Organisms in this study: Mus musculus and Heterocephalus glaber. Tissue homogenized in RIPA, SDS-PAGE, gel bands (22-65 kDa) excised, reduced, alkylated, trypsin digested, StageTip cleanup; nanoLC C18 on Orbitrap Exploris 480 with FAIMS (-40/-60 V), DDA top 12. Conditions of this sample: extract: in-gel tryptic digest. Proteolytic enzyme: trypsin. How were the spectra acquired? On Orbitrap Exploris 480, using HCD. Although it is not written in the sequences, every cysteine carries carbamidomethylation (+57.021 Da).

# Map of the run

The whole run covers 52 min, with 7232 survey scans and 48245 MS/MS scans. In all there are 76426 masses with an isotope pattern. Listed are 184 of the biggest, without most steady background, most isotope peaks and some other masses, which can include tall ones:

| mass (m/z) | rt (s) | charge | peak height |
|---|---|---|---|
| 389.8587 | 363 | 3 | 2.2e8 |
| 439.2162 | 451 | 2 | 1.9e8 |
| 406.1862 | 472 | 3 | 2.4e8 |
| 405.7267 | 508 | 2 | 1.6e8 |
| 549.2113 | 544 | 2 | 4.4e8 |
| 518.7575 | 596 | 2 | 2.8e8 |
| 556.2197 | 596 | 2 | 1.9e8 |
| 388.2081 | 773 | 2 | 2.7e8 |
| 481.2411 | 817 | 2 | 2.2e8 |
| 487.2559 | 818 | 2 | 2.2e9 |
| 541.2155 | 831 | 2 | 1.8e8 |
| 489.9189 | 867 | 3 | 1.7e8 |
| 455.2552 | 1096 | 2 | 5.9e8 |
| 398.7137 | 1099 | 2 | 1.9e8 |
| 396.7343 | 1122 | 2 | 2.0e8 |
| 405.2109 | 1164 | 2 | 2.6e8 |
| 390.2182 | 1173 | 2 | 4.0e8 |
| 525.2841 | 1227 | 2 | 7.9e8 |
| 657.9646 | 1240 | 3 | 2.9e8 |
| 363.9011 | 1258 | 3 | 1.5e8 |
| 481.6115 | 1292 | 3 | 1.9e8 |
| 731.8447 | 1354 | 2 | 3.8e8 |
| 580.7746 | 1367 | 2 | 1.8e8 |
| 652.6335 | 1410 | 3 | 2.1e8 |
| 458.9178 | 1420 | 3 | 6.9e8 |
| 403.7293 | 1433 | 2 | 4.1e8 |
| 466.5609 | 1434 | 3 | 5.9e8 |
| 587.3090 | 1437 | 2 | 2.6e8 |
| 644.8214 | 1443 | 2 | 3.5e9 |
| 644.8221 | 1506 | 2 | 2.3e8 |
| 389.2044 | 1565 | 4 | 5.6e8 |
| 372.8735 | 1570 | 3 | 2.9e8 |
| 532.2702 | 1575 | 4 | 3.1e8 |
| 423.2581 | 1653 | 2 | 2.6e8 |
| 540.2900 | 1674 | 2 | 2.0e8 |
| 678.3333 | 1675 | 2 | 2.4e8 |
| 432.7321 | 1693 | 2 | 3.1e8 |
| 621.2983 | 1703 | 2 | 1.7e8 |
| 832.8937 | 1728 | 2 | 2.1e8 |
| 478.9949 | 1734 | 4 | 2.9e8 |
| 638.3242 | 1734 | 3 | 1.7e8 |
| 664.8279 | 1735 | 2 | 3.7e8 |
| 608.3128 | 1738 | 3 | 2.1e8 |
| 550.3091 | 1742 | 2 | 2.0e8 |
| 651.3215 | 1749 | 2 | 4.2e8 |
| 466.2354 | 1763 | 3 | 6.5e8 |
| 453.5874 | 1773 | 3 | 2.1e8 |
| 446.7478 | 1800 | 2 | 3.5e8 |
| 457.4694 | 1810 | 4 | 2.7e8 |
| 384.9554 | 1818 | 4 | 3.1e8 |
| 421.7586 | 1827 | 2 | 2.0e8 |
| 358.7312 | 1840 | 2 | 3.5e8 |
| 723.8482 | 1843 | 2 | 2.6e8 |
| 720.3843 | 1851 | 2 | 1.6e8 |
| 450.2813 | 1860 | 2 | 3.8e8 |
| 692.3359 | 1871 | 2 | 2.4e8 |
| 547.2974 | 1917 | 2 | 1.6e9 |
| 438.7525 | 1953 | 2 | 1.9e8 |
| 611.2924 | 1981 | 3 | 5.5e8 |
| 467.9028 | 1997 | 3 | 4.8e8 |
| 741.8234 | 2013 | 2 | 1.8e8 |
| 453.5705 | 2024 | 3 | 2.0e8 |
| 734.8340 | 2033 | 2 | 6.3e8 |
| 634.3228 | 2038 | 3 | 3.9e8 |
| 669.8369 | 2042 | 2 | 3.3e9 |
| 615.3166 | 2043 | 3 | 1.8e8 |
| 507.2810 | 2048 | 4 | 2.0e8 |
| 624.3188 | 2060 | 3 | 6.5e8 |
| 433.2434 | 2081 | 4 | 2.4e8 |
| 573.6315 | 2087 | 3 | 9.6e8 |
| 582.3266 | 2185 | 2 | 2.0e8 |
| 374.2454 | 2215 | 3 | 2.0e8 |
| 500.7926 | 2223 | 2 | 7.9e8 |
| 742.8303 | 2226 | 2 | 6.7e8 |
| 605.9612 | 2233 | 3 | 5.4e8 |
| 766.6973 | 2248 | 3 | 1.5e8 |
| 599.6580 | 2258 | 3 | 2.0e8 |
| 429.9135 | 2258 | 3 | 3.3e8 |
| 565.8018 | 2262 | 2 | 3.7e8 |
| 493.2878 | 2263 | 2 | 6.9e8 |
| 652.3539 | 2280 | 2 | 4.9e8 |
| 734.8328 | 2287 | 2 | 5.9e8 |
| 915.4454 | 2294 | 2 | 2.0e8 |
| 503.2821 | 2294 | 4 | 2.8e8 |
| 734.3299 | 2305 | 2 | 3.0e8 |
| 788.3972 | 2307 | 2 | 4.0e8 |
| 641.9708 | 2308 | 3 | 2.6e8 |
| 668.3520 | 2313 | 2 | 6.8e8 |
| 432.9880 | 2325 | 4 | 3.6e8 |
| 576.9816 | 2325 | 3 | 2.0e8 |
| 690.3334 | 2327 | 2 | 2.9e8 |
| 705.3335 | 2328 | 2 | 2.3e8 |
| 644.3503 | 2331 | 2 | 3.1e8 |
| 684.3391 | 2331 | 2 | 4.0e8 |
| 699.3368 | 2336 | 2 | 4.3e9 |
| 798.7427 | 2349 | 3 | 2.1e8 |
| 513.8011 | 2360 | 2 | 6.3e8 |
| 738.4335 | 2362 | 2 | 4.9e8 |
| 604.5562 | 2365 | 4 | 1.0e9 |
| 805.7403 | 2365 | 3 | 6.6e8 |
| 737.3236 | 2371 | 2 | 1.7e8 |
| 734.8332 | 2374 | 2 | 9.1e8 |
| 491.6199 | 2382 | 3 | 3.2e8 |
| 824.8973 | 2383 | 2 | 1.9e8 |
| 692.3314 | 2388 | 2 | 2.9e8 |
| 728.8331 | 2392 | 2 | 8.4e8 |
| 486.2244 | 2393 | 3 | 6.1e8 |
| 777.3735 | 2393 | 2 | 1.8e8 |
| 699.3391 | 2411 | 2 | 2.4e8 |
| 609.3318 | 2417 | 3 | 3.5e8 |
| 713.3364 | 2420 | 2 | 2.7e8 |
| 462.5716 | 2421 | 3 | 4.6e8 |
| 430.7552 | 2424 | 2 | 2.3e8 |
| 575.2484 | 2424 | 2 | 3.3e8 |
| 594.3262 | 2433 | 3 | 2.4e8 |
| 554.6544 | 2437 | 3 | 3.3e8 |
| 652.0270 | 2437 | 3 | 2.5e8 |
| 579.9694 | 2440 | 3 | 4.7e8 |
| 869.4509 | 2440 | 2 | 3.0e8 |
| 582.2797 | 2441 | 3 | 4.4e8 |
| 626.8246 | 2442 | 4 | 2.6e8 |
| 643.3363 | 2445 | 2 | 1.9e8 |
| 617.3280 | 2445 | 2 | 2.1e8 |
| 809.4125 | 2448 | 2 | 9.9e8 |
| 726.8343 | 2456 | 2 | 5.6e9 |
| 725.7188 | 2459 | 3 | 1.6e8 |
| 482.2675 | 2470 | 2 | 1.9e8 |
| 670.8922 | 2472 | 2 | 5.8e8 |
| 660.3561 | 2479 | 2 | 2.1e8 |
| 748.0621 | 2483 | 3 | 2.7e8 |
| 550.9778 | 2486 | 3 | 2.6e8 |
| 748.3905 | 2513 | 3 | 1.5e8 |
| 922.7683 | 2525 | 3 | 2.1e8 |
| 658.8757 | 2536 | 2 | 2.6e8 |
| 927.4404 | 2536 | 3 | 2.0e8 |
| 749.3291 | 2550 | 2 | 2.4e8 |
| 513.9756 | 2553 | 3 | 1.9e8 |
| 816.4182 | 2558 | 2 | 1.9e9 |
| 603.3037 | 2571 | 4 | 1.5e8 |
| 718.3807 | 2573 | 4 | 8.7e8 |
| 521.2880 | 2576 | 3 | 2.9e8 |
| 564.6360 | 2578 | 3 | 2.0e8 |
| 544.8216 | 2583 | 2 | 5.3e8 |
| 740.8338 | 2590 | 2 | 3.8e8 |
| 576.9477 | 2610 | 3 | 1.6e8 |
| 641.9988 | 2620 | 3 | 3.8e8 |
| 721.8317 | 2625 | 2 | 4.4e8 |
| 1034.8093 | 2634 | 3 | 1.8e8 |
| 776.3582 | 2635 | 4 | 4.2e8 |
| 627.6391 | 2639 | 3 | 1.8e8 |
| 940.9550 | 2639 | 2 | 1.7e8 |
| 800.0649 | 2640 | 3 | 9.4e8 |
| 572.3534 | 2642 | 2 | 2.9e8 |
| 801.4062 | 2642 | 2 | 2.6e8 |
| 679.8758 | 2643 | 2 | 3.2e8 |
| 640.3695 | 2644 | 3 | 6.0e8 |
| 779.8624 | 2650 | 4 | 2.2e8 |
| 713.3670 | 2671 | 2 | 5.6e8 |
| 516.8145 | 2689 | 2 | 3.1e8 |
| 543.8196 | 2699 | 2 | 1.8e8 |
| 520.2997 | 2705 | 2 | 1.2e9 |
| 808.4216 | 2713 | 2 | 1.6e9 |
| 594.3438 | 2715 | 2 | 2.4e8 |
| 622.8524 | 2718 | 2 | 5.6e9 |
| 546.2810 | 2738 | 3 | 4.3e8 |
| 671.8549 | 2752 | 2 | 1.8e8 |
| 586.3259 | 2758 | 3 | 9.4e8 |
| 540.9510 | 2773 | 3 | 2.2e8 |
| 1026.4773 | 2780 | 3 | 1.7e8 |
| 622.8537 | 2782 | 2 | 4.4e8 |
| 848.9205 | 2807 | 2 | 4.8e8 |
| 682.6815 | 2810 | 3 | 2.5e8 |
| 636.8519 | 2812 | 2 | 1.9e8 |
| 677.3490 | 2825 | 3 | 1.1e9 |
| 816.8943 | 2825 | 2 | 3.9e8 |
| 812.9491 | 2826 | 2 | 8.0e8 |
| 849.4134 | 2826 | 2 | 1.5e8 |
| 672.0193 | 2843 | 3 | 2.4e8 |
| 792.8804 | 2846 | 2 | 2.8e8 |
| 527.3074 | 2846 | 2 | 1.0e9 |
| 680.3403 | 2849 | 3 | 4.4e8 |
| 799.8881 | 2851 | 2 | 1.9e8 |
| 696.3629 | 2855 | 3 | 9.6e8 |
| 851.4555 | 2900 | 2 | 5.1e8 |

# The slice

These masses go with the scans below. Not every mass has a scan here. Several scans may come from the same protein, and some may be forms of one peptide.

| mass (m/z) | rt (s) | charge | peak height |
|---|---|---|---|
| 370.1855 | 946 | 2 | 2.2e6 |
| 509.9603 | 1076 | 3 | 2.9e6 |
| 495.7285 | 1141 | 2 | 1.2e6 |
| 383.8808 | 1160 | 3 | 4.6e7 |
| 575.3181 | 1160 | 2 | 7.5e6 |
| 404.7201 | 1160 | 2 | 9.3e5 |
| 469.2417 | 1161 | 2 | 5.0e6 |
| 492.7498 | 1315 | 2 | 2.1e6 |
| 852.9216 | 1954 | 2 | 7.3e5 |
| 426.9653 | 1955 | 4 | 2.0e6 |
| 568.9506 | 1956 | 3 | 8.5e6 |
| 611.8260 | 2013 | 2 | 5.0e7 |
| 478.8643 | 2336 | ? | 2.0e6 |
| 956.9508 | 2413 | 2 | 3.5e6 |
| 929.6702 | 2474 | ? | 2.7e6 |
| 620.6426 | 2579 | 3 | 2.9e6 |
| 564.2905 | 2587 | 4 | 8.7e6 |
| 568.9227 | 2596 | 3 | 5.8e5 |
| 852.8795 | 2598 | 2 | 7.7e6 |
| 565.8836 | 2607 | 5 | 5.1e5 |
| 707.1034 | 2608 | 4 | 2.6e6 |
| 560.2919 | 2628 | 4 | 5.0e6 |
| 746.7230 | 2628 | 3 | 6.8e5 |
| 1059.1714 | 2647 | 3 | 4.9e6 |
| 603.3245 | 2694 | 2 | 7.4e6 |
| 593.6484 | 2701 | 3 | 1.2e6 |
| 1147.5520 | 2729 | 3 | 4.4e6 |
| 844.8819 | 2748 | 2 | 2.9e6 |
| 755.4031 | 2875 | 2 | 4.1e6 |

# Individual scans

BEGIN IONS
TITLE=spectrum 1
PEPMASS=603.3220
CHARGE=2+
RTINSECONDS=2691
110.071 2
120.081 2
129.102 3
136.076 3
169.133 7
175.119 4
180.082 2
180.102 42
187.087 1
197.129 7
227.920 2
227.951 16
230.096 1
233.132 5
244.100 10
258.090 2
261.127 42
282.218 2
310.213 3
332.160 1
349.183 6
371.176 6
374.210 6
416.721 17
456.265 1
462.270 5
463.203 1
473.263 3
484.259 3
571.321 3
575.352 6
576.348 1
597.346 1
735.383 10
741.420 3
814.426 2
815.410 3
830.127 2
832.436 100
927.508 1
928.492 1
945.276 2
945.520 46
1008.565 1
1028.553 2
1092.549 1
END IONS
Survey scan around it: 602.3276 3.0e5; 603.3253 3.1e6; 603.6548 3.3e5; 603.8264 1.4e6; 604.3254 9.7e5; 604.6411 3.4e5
Assignments: y1 175.12; y3 349.18; y4 462.27; y5 575.35; y6 735.38; y7 832.44; y7(2+) 416.72; y8 945.52; y8(2+) 473.26; y9 1092.55; b2 261.13; b3 374.21; y3-NH3 332.16; y7-H2O 814.43; y7-NH3 815.41; y8-H2O 927.51; y8-NH3 928.49; y9-CH4SO 1028.55; b2-CH4SO 197.13; b3-CH4SO 310.21; a2 233.13; p-CH4SO(2+) 571.32; int PC-CO 230.10; int PC 258.09; int LPC 371.18; int LPCL 484.26
Plausible peptides:
1. LM[+15.9949]LPCLISSR (almost certain, 99%)
From: Methanethiol oxidase (SELENBP1, A0A0P6IX83, Heterocephalus glaber)

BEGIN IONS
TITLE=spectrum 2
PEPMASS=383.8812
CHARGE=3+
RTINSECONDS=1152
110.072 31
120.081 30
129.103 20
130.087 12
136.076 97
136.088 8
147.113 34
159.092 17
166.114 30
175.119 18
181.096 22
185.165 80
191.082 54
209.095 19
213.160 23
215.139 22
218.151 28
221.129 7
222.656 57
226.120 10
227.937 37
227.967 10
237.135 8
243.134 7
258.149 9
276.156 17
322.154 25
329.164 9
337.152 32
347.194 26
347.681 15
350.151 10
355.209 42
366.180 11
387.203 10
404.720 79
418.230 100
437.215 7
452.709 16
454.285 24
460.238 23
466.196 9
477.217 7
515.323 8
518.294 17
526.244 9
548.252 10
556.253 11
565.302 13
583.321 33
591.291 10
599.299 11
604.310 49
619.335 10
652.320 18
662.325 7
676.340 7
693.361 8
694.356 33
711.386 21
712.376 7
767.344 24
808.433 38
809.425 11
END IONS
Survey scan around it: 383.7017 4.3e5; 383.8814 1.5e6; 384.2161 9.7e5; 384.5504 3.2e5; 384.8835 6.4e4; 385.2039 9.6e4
Assignments: y1 147.11; y2 218.15; y3 355.21; y5 583.32; y6 711.39; y7 808.43; y7(2+) 404.72; b2 213.16; y1-H2O 129.10; y1-NH3 130.09; y6-H2O 693.36; y6-NH3 694.36; y6-NH3(2+) 347.68; y8-H2O(2+) 460.24; a2 185.17; int EVH 366.18; int EVHA 437.22; int PQEVH 591.29; int PQEVHA 662.33; imm H 110.07
Plausible peptides:
1. VIEPQEVHAK (almost certain, 99%)
From: Methanethiol oxidase (SELENBP1, A0A0P6IX83, Heterocephalus glaber)

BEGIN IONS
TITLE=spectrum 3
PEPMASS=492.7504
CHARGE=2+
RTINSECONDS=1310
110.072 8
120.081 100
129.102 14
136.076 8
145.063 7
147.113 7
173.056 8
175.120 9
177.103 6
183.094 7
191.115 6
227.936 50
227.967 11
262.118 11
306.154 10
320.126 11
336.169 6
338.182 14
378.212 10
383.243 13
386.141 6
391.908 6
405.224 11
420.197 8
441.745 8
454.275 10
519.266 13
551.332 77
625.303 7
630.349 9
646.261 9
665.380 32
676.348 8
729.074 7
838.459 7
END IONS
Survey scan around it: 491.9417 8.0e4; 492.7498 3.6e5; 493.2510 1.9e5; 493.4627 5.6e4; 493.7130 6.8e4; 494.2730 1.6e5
Assignments: y1 147.11; y3 383.24; y4 454.28; y5 551.33; y6 665.38; b2 173.06; b3 320.13; y1-H2O 129.10; a2 145.06; int FN 262.12; int PAHV 405.22; int NPAH 420.20; imm H 110.07; imm F 120.08
Plausible peptides:
1. DGFNPAHVK (almost certain, 99%)
From: Methanethiol oxidase (SELENBP1, A0A0P6IX83, Heterocephalus glaber)

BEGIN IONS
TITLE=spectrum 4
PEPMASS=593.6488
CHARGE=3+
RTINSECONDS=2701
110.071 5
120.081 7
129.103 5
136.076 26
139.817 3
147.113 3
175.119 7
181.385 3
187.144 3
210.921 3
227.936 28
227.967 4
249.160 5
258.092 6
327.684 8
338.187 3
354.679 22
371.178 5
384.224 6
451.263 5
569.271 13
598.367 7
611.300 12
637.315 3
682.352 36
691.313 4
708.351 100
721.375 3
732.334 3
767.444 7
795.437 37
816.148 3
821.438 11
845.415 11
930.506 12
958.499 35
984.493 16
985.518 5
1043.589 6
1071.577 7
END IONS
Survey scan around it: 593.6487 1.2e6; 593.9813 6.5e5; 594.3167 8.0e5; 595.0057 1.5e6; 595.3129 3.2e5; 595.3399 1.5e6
Assignments: y1 175.12; y2 338.19; y3 451.26; y4 611.30; y5 708.35; y5(2+) 354.68; y6 821.44; y7 984.49; b5 569.27; b6 682.35; b7 795.44; b8 958.50; b9 1071.58; b12(2+) 721.38; y5-NH3 691.31; a7 767.44; a8 930.51; a9 1043.59; int PC 258.09; int LPC 371.18; imm Y 136.08
Plausible peptides:
1. GPREEIIYLPCIYR (almost certain, 99%)
From: Methanethiol oxidase (SELENBP1, A0A0P6IX83, Heterocephalus glaber)

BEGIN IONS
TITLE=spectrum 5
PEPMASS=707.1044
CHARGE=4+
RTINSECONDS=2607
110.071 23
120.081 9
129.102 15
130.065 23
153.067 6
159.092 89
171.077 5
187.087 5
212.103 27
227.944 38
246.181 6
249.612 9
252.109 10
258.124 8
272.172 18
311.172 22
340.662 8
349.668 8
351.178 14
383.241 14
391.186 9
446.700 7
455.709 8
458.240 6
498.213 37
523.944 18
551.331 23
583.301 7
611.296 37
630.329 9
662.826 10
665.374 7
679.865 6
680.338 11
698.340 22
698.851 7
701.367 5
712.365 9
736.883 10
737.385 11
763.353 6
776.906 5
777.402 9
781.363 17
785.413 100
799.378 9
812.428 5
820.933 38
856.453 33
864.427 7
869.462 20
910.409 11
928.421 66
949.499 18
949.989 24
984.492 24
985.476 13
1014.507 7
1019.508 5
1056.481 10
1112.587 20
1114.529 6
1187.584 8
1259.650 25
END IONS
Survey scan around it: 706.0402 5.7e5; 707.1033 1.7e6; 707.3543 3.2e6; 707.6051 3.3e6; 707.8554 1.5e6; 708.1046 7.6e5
Relative to scan 3, the neutral mass is about 1840.90 Da heavier. Recurring here: scan 3's y3, y5 and y6.
Assignments: y2 246.18; y3 383.24; y5 551.33; y6 665.37; y8 869.46; y9 984.49; y10 1112.59; y11 1259.65; y11(2+) 630.33; y12(2+) 679.87; y13(2+) 736.88; y14(2+) 785.41; y14(3+) 523.94; y15(2+) 820.93; y16(2+) 856.45; y17(2+) 949.50; b2 252.11; b3 351.18; b4 498.21; b4(2+) 249.61; b5 611.30; b6(2+) 349.67; b7 799.38; b8 928.42; y1-H2O 129.10; y14-NH3(2+) 776.91; b6-H2O(2+) 340.66; b7-H2O 781.36; b7-H2O(2+) 391.19; b8-CH4SO 864.43; b8-H2O 910.41; b8-H2O(2+) 455.71; a5 583.30; int PN 212.10; int WA 258.12; int PNV 311.17; int PNVF 458.24; int PNVFKD 701.37; imm H 110.07; imm F 120.08; imm W 159.09; y13(2+) isotope 737.39; y14-NH3(2+) isotope 777.40
Plausible peptides:
1. HNVM[+15.9949]ISTEWAAPNVFKDGFNPAHVK (almost certain, 99%)
From: Methanethiol oxidase (SELENBP1, A0A0P6IX83, Heterocephalus glaber)

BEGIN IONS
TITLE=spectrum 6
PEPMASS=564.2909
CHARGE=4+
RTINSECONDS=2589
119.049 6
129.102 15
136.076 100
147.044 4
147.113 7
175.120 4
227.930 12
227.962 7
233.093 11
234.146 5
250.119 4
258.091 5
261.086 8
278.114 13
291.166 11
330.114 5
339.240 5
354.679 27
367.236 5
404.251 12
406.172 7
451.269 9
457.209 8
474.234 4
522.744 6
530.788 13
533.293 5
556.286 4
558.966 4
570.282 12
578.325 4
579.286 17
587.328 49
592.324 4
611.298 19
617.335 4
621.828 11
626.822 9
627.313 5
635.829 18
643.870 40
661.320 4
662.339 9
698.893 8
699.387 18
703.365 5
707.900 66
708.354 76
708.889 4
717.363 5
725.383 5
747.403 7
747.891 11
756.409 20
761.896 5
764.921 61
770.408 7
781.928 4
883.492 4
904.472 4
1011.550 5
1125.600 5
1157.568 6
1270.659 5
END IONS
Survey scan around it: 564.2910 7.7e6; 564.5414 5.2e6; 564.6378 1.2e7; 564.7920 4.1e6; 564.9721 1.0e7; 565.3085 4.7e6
Relative to scan 4, the neutral mass is about 475.21 Da heavier. Recurring here: that scan's y1, y3, y4, y5 and y5(2+). Moved by the same mass: scan 4's b6 to 1157.57 (b10 here), b7 to 1270.66 (b11 here).
Assignments: y1 175.12; y3 451.27; y4 611.30; y5 708.35; y5(2+) 354.68; b9(2+) 522.74; b10 1157.57; b10(2+) 579.29; b11 1270.66; b11(2+) 635.83; b12(2+) 717.36; b3-H2O 330.11; b10-H2O(2+) 570.28; b11-H2O(2+) 626.82; b11-NH3(2+) 627.31; imm Y 136.08
Plausible peptides:
1. EAM[+15.9949]KGPREEIIYLPCIYR (highly likely, 90%)
From: Methanethiol oxidase (SELENBP1, A0A0P6IX83, Heterocephalus glaber)
Looks chimeric with: YNQILRIEEELGSK (3+), giving y1 147.11; y2 234.15; b2 278.11; y3 291.17; y4 404.25; b3 406.17; y5 533.29; y6 662.34; y8 904.47

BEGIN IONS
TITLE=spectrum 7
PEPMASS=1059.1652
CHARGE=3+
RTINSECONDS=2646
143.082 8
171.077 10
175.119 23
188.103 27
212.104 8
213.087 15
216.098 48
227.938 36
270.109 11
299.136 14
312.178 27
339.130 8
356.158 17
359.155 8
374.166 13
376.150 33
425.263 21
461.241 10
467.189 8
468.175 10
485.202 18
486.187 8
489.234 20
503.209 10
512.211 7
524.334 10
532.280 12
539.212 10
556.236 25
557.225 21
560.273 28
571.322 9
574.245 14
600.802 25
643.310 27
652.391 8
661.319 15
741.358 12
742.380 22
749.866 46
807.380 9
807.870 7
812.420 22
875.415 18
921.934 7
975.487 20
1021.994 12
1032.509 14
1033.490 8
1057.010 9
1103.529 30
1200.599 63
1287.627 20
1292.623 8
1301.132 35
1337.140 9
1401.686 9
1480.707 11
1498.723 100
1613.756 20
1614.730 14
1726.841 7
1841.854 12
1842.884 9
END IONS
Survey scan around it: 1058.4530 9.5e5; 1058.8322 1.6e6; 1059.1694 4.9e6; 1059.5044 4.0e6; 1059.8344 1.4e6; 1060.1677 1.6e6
Assignments: y1 175.12; y2 312.18; y3 425.26; y4 524.33; y5 652.39; y6 812.42; y7 975.49; y9 1200.60; y9(2+) 600.80; y10 1287.63; y11 1401.69; y12 1498.72; y12(2+) 749.87; y13 1613.76; y13(2+) 807.38; y14 1726.84; y15 1841.85; y18(2+) 1057.01; y22(2+) 1301.13; b2 216.10; b4 374.17; b5 503.21; b6 574.25; y12-H2O 1480.71; y12-NH3(2+) 741.36; y22-NH3(2+) 1292.62; b4-H2O 356.16; b5-H2O 485.20; b5-NH3 486.19; b6-H2O 556.24; b6-NH3 557.23; a2 188.10; int PN 212.10; int PD 213.09; int PNS 299.14; int GTEA 359.16; int PDY 376.15; int PDYL 489.23; int PDYLA 560.27; int PDYLAT 661.32
Plausible peptides:
1. NTGTEAPDYLATVDIDPNSPQYCQVIHR as its M+1 isotope (almost certain, 99%)
From: Methanethiol oxidase (SELENBP1, A0A0P6IX83, Heterocephalus glaber)

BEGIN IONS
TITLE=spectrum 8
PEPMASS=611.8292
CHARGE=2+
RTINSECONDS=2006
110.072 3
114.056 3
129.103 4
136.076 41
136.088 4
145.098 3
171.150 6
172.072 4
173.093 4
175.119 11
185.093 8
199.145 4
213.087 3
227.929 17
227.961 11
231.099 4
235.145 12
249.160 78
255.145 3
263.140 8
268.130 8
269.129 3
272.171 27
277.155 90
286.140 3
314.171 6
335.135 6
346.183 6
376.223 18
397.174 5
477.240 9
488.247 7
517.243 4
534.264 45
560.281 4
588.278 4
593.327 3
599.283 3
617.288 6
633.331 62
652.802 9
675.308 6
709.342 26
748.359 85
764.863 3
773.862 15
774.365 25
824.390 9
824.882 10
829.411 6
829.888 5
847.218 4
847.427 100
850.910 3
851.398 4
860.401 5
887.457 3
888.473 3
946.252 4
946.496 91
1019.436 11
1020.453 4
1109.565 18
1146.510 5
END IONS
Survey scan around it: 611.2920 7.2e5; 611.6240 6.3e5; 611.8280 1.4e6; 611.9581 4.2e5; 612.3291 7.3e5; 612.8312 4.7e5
Assignments: y1 175.12; y4 477.24; y5 534.26; y6 633.33; y7 748.36; y8 847.43; y9 946.50; y10 1109.57; b2 277.16; b3 376.22; y8-H2O 829.41; a2 249.16; int VV-CO 171.15; int VV 199.15; int YV-CO 235.15; int YV 263.14; int VVD 314.17; imm Y 136.08
Plausible peptides:
1. IYVVDVGSQSR (almost certain, 99%)
From: Methanethiol oxidase (SELENBP1, A0A0P6IX83, Heterocephalus glaber)
Looks chimeric with: GNYLVDVDGNR (2+), giving b2 172.07; b3 335.14; y3 346.18; y5 560.28; y6 675.31; y8 887.46

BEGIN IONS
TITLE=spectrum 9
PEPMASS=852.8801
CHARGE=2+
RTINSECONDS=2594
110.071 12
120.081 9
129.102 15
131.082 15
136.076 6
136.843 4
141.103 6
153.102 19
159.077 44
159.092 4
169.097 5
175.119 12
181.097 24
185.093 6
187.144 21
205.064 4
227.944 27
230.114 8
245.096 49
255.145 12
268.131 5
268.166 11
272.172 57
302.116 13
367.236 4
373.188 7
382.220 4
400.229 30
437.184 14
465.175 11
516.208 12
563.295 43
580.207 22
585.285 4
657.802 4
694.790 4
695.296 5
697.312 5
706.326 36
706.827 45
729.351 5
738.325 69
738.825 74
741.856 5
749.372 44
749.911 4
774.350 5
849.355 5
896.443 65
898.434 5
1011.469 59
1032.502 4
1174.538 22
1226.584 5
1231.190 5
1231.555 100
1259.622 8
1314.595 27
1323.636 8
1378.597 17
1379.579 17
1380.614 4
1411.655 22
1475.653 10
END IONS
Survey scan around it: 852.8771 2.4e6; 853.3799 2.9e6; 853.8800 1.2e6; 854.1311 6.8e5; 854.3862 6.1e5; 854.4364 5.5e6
Assignments: y1 175.12; y2 272.17; y3 400.23; y4 563.30; y5 749.37; y6 896.44; y7 1011.47; y8 1174.54; y9 1231.56; y10 1378.60; y11 1475.65; y11(2+) 738.33; b2 159.08; b3 230.11; y2-NH3 255.15; y3-H2O 382.22; y10-CH4SO 1314.60; y11-CH4SO(2+) 706.33; a2 131.08; int AP-CO 141.10; int AP 169.10; int M[+15.9949]G 205.06; int PM[+15.9949] 245.10; int PM[+15.9949]G 302.12; int PM[+15.9949]GYD 580.21; imm F 120.08; imm Y 136.08; imm W 159.09; y11-CH4SO(2+) isotope 706.83; y11(2+) isotope 738.83
Plausible peptides:
1. SAAPM[+15.9949]GYDFWYQPR (almost certain, 99%)
From: Methanethiol oxidase (SELENBP1, A0A0P6IX83, Heterocephalus glaber)

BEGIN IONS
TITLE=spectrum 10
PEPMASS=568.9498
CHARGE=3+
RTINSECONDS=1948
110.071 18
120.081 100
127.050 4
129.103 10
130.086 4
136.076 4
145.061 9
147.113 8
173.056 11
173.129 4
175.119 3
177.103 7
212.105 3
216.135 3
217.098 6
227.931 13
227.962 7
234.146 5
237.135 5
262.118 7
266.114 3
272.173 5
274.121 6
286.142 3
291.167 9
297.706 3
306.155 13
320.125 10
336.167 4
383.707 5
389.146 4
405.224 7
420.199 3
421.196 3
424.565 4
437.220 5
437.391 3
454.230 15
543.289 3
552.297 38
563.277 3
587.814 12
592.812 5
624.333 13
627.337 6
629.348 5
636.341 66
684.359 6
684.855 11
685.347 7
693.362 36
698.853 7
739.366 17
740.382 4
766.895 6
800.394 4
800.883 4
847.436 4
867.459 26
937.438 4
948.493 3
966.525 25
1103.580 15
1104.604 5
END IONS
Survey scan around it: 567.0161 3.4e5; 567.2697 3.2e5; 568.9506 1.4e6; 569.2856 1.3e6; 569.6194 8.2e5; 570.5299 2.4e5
Relative to scan 3, the neutral mass is about 720.34 Da heavier. Shared peaks include scan 3's b2, b3 and y1. Shifted by that mass: scan 3's y3 to 1103.58 (y10 here).
Assignments: y1 147.11; y2 234.15; y3 291.17; y4 454.23; y6 624.33; y7 739.37; y8 867.46; y9 966.53; y10 1103.58; y10(2+) 552.30; y11(2+) 587.81; y12(2+) 636.34; y13(2+) 693.36; y14(2+) 766.90; b2 173.06; b3 320.13; y1-H2O 129.10; y1-NH3 130.09; y2-H2O 216.14; y10-H2O(2+) 543.29; y12-H2O(2+) 627.34; y13-H2O(2+) 684.36; y13-NH3(2+) 684.86; a2 145.06; p-NH3(3+) 563.28; int NP 212.11; int HV 237.14; int FN 262.12; int DGL 286.14; int PAH 306.16; int PAHV 405.22; int NPAH 420.20; imm H 110.07; imm F 120.08; imm Y 136.08
Plausible peptides:
1. DGFNPAHVKDGLYGSK (almost certain, 99%)
From: Methanethiol oxidase (SELENBP1, A0A0P6IX83, Heterocephalus glaber)

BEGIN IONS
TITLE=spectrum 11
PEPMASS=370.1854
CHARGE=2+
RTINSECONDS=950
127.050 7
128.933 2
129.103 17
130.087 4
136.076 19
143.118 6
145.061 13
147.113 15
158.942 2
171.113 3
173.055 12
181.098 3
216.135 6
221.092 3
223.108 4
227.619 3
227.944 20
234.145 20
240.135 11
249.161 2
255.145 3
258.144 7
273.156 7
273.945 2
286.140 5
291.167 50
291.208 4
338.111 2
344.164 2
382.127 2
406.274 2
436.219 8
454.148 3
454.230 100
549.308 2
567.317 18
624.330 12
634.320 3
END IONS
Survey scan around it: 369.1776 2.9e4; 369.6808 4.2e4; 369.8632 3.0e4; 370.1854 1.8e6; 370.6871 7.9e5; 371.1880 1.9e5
Against scan 10, this peptide measures about 965.47 Da lighter. The peaks in common include that scan's b2, y1, y2, y3, y4 and y6.
Assignments: y1 147.11; y2 234.15; y3 291.17; y4 454.23; y4(2+) 227.62; y5 567.32; y6 624.33; b2 173.06; b3 286.14; y1-H2O 129.10; y1-NH3 130.09; y2-H2O 216.14; y3-H2O 273.16; y4-H2O 436.22; y5-H2O 549.31; a2 145.06; a3 258.14; int GL-CO 143.12; int GL 171.11; int YG 221.09; imm Y 136.08
Plausible peptides:
1. DGLYGSK (almost certain, 99%)
From: Methanethiol oxidase (SELENBP1, A0A0P6IX83, Heterocephalus glaber)

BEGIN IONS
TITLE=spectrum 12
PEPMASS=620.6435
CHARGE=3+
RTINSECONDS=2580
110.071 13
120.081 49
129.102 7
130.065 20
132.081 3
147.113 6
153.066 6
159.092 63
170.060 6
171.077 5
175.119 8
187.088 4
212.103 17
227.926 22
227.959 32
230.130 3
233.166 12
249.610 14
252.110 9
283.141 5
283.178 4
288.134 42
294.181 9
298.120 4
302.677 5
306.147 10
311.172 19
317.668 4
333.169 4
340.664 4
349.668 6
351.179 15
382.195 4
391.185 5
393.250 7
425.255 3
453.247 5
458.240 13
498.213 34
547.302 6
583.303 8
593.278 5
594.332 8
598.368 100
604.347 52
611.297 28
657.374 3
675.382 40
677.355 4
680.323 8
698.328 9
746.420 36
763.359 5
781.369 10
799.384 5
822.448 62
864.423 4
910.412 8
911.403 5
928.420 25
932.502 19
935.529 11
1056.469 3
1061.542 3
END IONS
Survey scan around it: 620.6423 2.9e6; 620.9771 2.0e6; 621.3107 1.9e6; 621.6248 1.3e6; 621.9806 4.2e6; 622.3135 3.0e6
Against scan 5, this peptide measures about 965.48 Da lighter. The peaks in common include that scan's b2, b3, b4, b4(2+), b5, b6(2+), b7 and b8. Shifted by that mass, divided by the ion's charge: that scan's y14(2+) to 302.68 (y5(2+) here).
Assignments: y1 147.11; y2 294.18; y3 393.25; y5 604.35; y5(2+) 302.68; y6 675.38; y7 746.42; y8 932.50; y9 1061.54; b2 252.11; b3 351.18; b4 498.21; b4(2+) 249.61; b5 611.30; b6 698.33; b6(2+) 349.67; b7 799.38; b8 928.42; b10(2+) 593.28; y1-H2O 129.10; y8-NH3(2+) 458.24; b3-H2O 333.17; b5-CH4SO 547.30; b6-H2O 680.32; b6-H2O(2+) 340.66; b7-H2O 781.37; b7-H2O(2+) 391.19; b8-CH4SO 864.42; b8-H2O 910.41; b8-NH3 911.40; a5 583.30; int PN 212.10; int APN 283.14; int PNV 311.17; imm H 110.07; imm F 120.08; imm W 159.09
Plausible peptides:
1. HNVM[+15.9949]ISTEWAAPNVFK (almost certain, 99%)
From: Methanethiol oxidase (SELENBP1, A0A0P6IX83, Heterocephalus glaber)

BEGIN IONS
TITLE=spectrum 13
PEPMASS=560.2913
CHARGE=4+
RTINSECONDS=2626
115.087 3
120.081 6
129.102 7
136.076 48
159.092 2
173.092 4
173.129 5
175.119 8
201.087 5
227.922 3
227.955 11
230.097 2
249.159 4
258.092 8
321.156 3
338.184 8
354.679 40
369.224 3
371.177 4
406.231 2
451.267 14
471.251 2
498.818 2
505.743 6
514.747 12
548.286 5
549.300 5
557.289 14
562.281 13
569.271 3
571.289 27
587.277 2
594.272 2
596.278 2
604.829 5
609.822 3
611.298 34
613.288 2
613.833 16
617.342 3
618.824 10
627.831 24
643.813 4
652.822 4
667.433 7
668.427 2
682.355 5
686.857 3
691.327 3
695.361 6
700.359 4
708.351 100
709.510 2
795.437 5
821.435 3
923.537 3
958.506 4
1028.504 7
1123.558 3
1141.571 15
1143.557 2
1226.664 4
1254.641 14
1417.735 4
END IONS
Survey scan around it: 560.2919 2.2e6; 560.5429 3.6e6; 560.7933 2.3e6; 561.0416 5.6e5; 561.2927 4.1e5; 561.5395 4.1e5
Against scan 6, the neutral mass is about 16.00 Da lighter. Shared peaks include that scan's y1, y3, y4, y5 and y5(2+). Moved by the same mass, divided by the ion's charge: scan 6's b9(2+) to 514.75, b10 to 1141.57, b10(2+) to 571.29, b11(2+) to 627.83.
Assignments: y1 175.12; y2 338.18; y3 451.27; y4 611.30; y5 708.35; y5(2+) 354.68; y6 821.44; y8(2+) 549.30; b2 201.09; b9(2+) 514.75; b10 1141.57; b10(2+) 571.29; b11(2+) 627.83; y2-NH3 321.16; y4-NH3 594.27; y5-NH3 691.33; b9-H2O(2+) 505.74; b10-H2O 1123.56; b10-H2O(2+) 562.28; b11-H2O(2+) 618.82; b12-H2O(2+) 700.36; a2 173.09; int PC-CO 230.10; int PC 258.09; int LPC 371.18; imm Y 136.08
Plausible peptides:
1. EAMKGPREEIIYLPCIYR (almost certain, 99%)
From: Methanethiol oxidase (SELENBP1, A0A0P6IX83, Heterocephalus glaber)

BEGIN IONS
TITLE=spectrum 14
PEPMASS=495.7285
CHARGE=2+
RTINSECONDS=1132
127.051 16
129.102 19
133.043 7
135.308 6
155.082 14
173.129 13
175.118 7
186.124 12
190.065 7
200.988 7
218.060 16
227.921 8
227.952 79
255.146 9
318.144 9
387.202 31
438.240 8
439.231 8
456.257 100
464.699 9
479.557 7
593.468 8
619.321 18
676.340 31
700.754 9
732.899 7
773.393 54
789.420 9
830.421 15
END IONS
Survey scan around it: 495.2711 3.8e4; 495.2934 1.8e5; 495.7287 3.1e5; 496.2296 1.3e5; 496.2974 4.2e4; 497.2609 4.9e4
Assignments: y1 175.12; y4 456.26; y5 619.32; y6 676.34; y7 773.39; y7(2+) 387.20; y8 830.42; b2 218.06; y2-NH3 255.15; y4-H2O 438.24; y4-NH3 439.23; a1 133.04; a2 190.07; int GP 155.08; int PGY 318.14
Plausible peptides:
1. CGPGYPSPR (almost certain, 99%)
From: Methanethiol oxidase (SELENBP1, A0A0P6IX83, Heterocephalus glaber)

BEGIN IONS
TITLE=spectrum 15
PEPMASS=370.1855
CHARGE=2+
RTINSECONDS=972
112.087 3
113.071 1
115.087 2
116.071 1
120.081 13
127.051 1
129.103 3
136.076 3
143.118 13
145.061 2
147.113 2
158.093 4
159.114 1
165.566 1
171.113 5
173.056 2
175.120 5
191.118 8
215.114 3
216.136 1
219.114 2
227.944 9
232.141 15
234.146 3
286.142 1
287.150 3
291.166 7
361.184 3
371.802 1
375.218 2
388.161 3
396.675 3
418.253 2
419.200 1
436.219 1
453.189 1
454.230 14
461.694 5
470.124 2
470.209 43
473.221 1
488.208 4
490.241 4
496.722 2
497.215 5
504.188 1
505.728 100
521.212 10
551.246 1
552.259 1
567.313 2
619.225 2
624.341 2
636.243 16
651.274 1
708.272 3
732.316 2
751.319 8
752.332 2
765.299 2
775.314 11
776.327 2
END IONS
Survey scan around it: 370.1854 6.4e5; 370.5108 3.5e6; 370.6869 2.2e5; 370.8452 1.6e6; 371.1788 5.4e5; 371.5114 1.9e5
The same precursor as scan 11 and at about the same time. The peaks in common include scan 11's b2, b3, y1, y2, y3, y4, y5 and y6.
Assignments: y1 147.11; y2 234.15; y3 291.17; y4 454.23; y5 567.31; y6 624.34; b2 173.06; b3 286.14; y1-H2O 129.10; y2-H2O 216.14; y4-H2O 436.22; b5-H2O 488.21; a2 145.06; p-H2O(2+) 361.18; imm Y 136.08
Plausible peptides:
1. DGLYGSK (highly likely, 90%)
From: Methanethiol oxidase (SELENBP1, A0A0P6IX83, Heterocephalus glaber)

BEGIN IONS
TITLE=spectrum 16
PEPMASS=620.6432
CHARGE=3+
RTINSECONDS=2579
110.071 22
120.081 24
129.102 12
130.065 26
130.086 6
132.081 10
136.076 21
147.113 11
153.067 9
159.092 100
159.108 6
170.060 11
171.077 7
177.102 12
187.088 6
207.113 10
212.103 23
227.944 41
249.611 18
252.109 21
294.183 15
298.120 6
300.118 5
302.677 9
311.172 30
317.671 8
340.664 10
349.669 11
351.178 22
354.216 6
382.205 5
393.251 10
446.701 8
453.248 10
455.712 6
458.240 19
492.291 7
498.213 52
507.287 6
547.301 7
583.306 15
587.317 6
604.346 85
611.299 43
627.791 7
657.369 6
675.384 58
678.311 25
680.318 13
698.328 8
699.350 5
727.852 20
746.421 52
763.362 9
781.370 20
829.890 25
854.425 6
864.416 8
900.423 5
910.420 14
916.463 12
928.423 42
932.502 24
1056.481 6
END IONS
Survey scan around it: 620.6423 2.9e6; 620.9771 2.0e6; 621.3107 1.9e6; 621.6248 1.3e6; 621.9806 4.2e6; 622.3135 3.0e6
The same precursor as scan 12 and at about the same time. The peaks in common include scan 12's y1, y2, y3, y5, y5(2+), y6, y7 and y8.
Assignments: y1 147.11; y2 294.18; y3 393.25; y5 604.35; y5(2+) 302.68; y6 675.38; y7 746.42; y8 932.50; b2 252.11; b3 351.18; b4 498.21; b4(2+) 249.61; b5 611.30; b6 698.33; b6(2+) 349.67; b8 928.42; y1-H2O 129.10; y1-NH3 130.09; y5-NH3 587.32; y8-NH3(2+) 458.24; b5-CH4SO 547.30; b6-H2O 680.32; b6-H2O(2+) 340.66; b7-H2O 781.37; b8-H2O(2+) 455.71; a5 583.31; a8 900.42; int PN 212.10; int PNV 311.17; imm H 110.07; imm F 120.08; imm W 159.09
Plausible peptides:
1. HNVM[+15.9949]ISTEWAAPNVFK (almost certain, 99%)
From: Methanethiol oxidase (SELENBP1, A0A0P6IX83, Heterocephalus glaber)

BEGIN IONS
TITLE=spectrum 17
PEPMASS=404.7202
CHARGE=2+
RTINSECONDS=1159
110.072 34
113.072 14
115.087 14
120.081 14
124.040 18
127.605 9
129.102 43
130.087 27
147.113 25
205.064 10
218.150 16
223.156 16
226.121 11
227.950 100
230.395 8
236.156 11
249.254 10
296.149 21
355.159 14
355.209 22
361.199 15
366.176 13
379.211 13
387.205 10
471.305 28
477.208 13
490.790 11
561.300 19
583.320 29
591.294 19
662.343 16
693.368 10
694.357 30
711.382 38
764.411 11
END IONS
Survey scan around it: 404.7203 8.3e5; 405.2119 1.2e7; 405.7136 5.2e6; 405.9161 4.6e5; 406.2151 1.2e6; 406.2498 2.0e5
Compared with scan 2, this peptide measures about 341.20 Da lighter. The two peak together, so the shorter may have broken off the longer in the ion source. The peaks in common include scan 2's y1, y2, y3, y5 and y6.
Assignments: y1 147.11; y2 218.15; y3 355.21; y5 583.32; y6 711.38; b2 226.12; b3 355.16; b5 591.29; b5(2+) 296.15; y1-H2O 129.10; y1-NH3 130.09; y6-H2O 693.37; y6-NH3 694.36; int EVH 366.18; imm H 110.07
Plausible peptides:
1. PQEVHAK (almost certain, 99%)
From: Methanethiol oxidase (SELENBP1, A0A0P6IX83, Heterocephalus glaber)

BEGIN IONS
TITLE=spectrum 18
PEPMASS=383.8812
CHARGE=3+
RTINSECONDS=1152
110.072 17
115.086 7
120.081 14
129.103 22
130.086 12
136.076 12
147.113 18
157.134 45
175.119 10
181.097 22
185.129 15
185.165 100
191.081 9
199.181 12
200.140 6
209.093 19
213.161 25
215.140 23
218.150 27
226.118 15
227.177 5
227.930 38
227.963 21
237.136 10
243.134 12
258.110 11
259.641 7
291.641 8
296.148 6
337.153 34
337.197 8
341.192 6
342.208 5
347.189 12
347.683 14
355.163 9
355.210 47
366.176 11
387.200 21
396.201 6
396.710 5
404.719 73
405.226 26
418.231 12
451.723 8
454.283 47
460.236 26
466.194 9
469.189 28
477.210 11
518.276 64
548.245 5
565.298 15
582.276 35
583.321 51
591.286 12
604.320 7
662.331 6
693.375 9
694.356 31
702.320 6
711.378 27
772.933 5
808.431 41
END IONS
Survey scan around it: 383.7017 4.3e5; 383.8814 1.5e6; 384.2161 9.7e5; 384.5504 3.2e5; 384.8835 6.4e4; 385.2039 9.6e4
The same precursor as scan 2 and at about the same time. The peaks in common include that scan's b2, y1, y2, y3, y5, y6, y7 and y7(2+).
Assignments: y1 147.11; y2 218.15; y3 355.21; y4 454.28; y5 583.32; y6 711.38; y7 808.43; y7(2+) 404.72; b2 213.16; b3 342.21; y1-H2O 129.10; y1-NH3 130.09; y2-H2O 200.14; y3-H2O 337.20; y6-H2O 693.38; y6-NH3 694.36; y6-H2O(2+) 347.19; y6-NH3(2+) 347.68; y7-NH3(2+) 396.20; y8-H2O(2+) 460.24; a2 185.17; int IE-CO 215.14; int PQ 226.12; int VH 237.14; int IE 243.13; int QE 258.11; int EPQ-H2O 337.15; int EPQ 355.16; int EVH 366.18; int PQEVH 591.29; int PQEVHA 662.33; imm H 110.07
Plausible peptides:
1. VIEPQEVHAK (almost certain, 99%)
From: Methanethiol oxidase (SELENBP1, A0A0P6IX83, Heterocephalus glaber)

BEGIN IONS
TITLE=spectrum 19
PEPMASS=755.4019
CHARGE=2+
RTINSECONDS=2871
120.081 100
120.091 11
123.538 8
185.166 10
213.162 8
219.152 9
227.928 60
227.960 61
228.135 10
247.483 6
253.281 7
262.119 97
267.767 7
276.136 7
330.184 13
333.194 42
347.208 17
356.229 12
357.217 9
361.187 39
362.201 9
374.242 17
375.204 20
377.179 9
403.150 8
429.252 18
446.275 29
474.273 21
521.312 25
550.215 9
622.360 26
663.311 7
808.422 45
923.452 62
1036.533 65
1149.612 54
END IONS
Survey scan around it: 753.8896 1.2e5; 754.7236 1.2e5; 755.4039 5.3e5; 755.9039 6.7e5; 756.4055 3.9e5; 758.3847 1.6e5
Assignments: y3 374.24; y4 521.31; y5 622.36; y7 808.42; y8 923.45; y9 1036.53; y10 1149.61; b3 262.12; b4 361.19; b5 474.27; y3-H2O 356.23; y3-NH3 357.22; a4 333.19; a5 446.28; int VL-CO 185.17; int VL 213.16; int QV 228.14; int FQ 276.14; int FQV 375.20; int DGET 403.15; imm F 120.08
Plausible peptides:
1. GGFVLLDGETFQVK (almost certain, 99%)
From: Methanethiol oxidase (SELENBP1, A0A0P6IX83, Heterocephalus glaber)

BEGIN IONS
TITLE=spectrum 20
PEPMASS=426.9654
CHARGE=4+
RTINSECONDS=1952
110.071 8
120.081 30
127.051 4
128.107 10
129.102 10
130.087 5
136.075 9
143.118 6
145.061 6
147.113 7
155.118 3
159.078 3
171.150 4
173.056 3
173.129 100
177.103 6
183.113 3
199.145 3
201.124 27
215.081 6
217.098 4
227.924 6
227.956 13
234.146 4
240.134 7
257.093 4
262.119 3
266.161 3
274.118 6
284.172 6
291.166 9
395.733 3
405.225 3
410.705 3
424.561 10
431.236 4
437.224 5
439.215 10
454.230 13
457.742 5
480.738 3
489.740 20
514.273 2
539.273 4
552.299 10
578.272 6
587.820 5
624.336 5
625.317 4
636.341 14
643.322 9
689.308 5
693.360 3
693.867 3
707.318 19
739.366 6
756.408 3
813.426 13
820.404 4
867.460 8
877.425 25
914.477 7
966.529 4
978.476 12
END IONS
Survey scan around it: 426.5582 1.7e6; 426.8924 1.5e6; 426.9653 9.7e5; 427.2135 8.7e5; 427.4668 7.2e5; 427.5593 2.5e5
The same neutral mass as scan 10, in a different charge state and at about the same time. Recurring here: scan 10's y6, y7, y8, y9, y10(2+), y11(2+), y12(2+) and y13(2+).
Assignments: y1 147.11; y2 234.15; y3 291.17; y4 454.23; y6 624.34; y7 739.37; y8 867.46; y9 966.53; y10(2+) 552.30; y11(2+) 587.82; y12(2+) 636.34; y12(3+) 424.56; y13(2+) 693.36; b2 173.06; y1-H2O 129.10; y1-NH3 130.09; a2 145.06; int PAHV 405.23; imm H 110.07; imm F 120.08; imm Y 136.08; y13(2+) isotope 693.87
Plausible peptides:
1. DGFNPAHVKDGLYGSK (almost certain, 99%)
From: Methanethiol oxidase (SELENBP1, A0A0P6IX83, Heterocephalus glaber)
Looks chimeric with: TVVTGIEM[+15.9949]FHK (3+), giving b2 201.12; y2 284.17; y4 578.27; y5 707.32; y6 820.40; y7 877.43; y8 978.48

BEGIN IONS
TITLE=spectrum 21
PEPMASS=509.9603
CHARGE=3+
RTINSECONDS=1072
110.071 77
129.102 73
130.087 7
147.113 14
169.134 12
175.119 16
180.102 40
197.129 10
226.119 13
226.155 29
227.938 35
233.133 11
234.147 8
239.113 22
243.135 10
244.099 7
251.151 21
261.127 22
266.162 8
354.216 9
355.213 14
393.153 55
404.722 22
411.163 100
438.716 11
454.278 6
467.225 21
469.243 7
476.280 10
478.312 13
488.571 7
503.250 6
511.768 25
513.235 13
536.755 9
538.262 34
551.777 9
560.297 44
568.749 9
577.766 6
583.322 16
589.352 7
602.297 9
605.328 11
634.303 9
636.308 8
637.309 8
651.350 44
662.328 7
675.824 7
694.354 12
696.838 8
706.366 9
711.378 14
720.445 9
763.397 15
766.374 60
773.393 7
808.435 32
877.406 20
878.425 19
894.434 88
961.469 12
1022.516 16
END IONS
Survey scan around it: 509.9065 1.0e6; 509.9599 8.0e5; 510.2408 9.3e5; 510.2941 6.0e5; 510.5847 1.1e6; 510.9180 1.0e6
Compared with scan 2, the neutral mass is about 378.24 Da heavier. Recurring here: that scan's y1, y3, y5, y6, y7 and y7(2+).
Assignments: y1 147.11; y3 355.21; y4 454.28; y5 583.32; y6 711.38; y7 808.44; y7(2+) 404.72; y8(2+) 469.24; b2 251.15; b4 478.31; b6 720.45; y1-H2O 129.10; y1-NH3 130.09; y6-NH3 694.35; int PQEVHA 662.33; imm H 110.07
Plausible peptides:
1. LHKVIEPQEVHAK (almost certain, 99%)
From: Methanethiol oxidase (SELENBP1, A0A0P6IX83, Heterocephalus glaber)

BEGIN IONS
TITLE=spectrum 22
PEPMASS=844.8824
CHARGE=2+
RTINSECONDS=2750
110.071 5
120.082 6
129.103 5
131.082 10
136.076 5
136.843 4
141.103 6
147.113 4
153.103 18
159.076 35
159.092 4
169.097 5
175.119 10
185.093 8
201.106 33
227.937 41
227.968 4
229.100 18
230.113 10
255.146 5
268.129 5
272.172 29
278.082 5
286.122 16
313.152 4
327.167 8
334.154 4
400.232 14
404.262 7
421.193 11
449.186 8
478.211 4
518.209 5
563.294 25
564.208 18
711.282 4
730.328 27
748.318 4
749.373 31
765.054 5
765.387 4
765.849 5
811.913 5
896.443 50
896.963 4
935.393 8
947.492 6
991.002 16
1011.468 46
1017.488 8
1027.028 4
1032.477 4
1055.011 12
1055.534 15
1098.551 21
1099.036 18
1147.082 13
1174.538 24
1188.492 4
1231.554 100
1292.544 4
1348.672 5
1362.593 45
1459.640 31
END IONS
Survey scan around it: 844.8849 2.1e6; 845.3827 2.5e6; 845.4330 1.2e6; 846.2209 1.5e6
Relative to scan 9, the neutral mass is about 16.00 Da lighter. Shared peaks include that scan's y2, y3, y4, y5, y6, y7, y8 and y9. Moved by the same mass, divided by the ion's charge: scan 9's y10 to 1362.59, y11 to 1459.64, y11(2+) to 730.33.
Assignments: y1 175.12; y2 272.17; y3 400.23; y4 563.29; y5 749.37; y6 896.44; y7 1011.47; y8 1174.54; y9 1231.55; y10 1362.59; y11 1459.64; y11(2+) 730.33; y12(2+) 765.85; b2 159.08; b3 230.11; b4 327.17; y2-NH3 255.15; a2 131.08; int AP-CO 141.10; int AP 169.10; int PM-CO 201.11; int PM 229.10; int PMG 286.12; int FW 334.15; int PMGY 449.19; int WYQ 478.21; int PMGYD 564.21; int PMGYDF 711.28; imm F 120.08; imm Y 136.08; imm W 159.09
Plausible peptides:
1. SAAPMGYDFWYQPR (almost certain, 99%)
From: Methanethiol oxidase (SELENBP1, A0A0P6IX83, Heterocephalus glaber)

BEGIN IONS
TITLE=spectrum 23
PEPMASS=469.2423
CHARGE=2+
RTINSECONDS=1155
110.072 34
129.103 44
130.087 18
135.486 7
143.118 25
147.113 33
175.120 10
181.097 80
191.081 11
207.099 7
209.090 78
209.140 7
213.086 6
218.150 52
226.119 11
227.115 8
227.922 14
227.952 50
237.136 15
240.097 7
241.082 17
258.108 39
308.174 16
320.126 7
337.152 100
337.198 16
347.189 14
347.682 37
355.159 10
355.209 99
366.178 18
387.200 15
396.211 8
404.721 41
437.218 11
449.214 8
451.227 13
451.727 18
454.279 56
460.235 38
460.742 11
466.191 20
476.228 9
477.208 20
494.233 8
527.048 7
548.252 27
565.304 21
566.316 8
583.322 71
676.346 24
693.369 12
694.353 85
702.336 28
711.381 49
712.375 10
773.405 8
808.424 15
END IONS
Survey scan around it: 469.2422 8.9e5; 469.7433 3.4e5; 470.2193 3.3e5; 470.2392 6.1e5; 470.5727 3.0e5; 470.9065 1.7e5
Against scan 17, the neutral mass is about 129.04 Da heavier. The two peak together, so the shorter may have broken off the longer in the ion source. The peaks in common include scan 17's y1, y2, y3, y5 and y6. Shifted by that mass: that scan's b2 to 355.16 (b3 here).
Assignments: y1 147.11; y2 218.15; y3 355.21; y4 454.28; y5 583.32; y6 711.38; y7 808.42; y7(2+) 404.72; b3 355.16; y1-H2O 129.10; y1-NH3 130.09; y3-H2O 337.20; y5-H2O 565.30; y6-H2O 693.37; y6-NH3 694.35; y6-H2O(2+) 347.19; y6-NH3(2+) 347.68; y7-NH3(2+) 396.21; b2-H2O 209.09; b3-H2O 337.15; b4-H2O 466.19; p-H2O(2+) 460.24; int VH-CO 209.14; int PQ 226.12; int VH 237.14; int QE-H2O 240.10; int QE 258.11; int VHA 308.17; int EVH 366.18; int EVHA 437.22; int QEVH 494.23; imm H 110.07
Plausible peptides:
1. EPQEVHAK (almost certain, 99%)
From: Methanethiol oxidase (SELENBP1, A0A0P6IX83, Heterocephalus glaber)

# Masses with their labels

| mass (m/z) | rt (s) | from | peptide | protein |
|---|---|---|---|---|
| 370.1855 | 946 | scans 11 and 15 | DGLYGSK | SELENBP1 |
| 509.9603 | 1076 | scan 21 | LHKVIEPQEVHAK | SELENBP1 |
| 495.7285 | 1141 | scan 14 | CGPGYPSPR | SELENBP1 |
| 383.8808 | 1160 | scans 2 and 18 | VIEPQEVHAK | SELENBP1 |
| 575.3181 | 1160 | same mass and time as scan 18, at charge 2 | VIEPQEVHAK | SELENBP1 |
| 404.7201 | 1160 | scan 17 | PQEVHAK | SELENBP1 |
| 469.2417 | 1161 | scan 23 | EPQEVHAK | SELENBP1 |
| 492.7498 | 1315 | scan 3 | DGFNPAHVK | SELENBP1 |
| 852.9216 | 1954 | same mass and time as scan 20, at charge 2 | DGFNPAHVKDGLYGSK | SELENBP1 |
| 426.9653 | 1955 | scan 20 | DGFNPAHVKDGLYGSK | SELENBP1 |
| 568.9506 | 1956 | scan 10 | DGFNPAHVKDGLYGSK | SELENBP1 |
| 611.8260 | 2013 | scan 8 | IYVVDVGSQSR | SELENBP1 |
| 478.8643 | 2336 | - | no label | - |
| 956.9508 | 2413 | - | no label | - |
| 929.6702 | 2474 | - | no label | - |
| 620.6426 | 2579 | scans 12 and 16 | HNVM[+15.9949]ISTEWAAPNVFK | SELENBP1 |
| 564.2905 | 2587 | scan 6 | EAM[+15.9949]KGPREEIIYLPCIYR | SELENBP1 |
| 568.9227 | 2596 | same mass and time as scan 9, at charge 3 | SAAPM[+15.9949]GYDFWYQPR | SELENBP1 |
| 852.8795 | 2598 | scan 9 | SAAPM[+15.9949]GYDFWYQPR | SELENBP1 |
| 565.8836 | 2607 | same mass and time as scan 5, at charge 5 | HNVM[+15.9949]ISTEWAAPNVFKDGFNPAHVK | SELENBP1 |
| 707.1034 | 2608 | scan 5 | HNVM[+15.9949]ISTEWAAPNVFKDGFNPAHVK | SELENBP1 |
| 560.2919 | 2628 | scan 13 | EAMKGPREEIIYLPCIYR | SELENBP1 |
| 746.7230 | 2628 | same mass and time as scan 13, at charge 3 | EAMKGPREEIIYLPCIYR | SELENBP1 |
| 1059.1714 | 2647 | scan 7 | NTGTEAPDYLATVDIDPNSPQYCQVIHR as its M+1 isotope | SELENBP1 |
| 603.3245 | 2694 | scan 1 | LM[+15.9949]LPCLISSR | SELENBP1 |
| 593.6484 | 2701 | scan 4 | GPREEIIYLPCIYR | SELENBP1 |
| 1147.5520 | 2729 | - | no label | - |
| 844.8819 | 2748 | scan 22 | SAAPMGYDFWYQPR | SELENBP1 |
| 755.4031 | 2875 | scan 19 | GGFVLLDGETFQVK | SELENBP1 |

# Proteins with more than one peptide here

- Scans 1, 2, 3, 4, 5, 6, 7, 8, 9, 10, 11, 12, 13, 14, 15, 16, 17, 18, 19, 20, 21, 22 and 23: 17 peptides of Methanethiol oxidase (SELENBP1, A0A0P6IX83, Heterocephalus glaber). These scans cover residues 7-61, 93-113, 117-129, 160-173 and 181-226 of its 471 residues.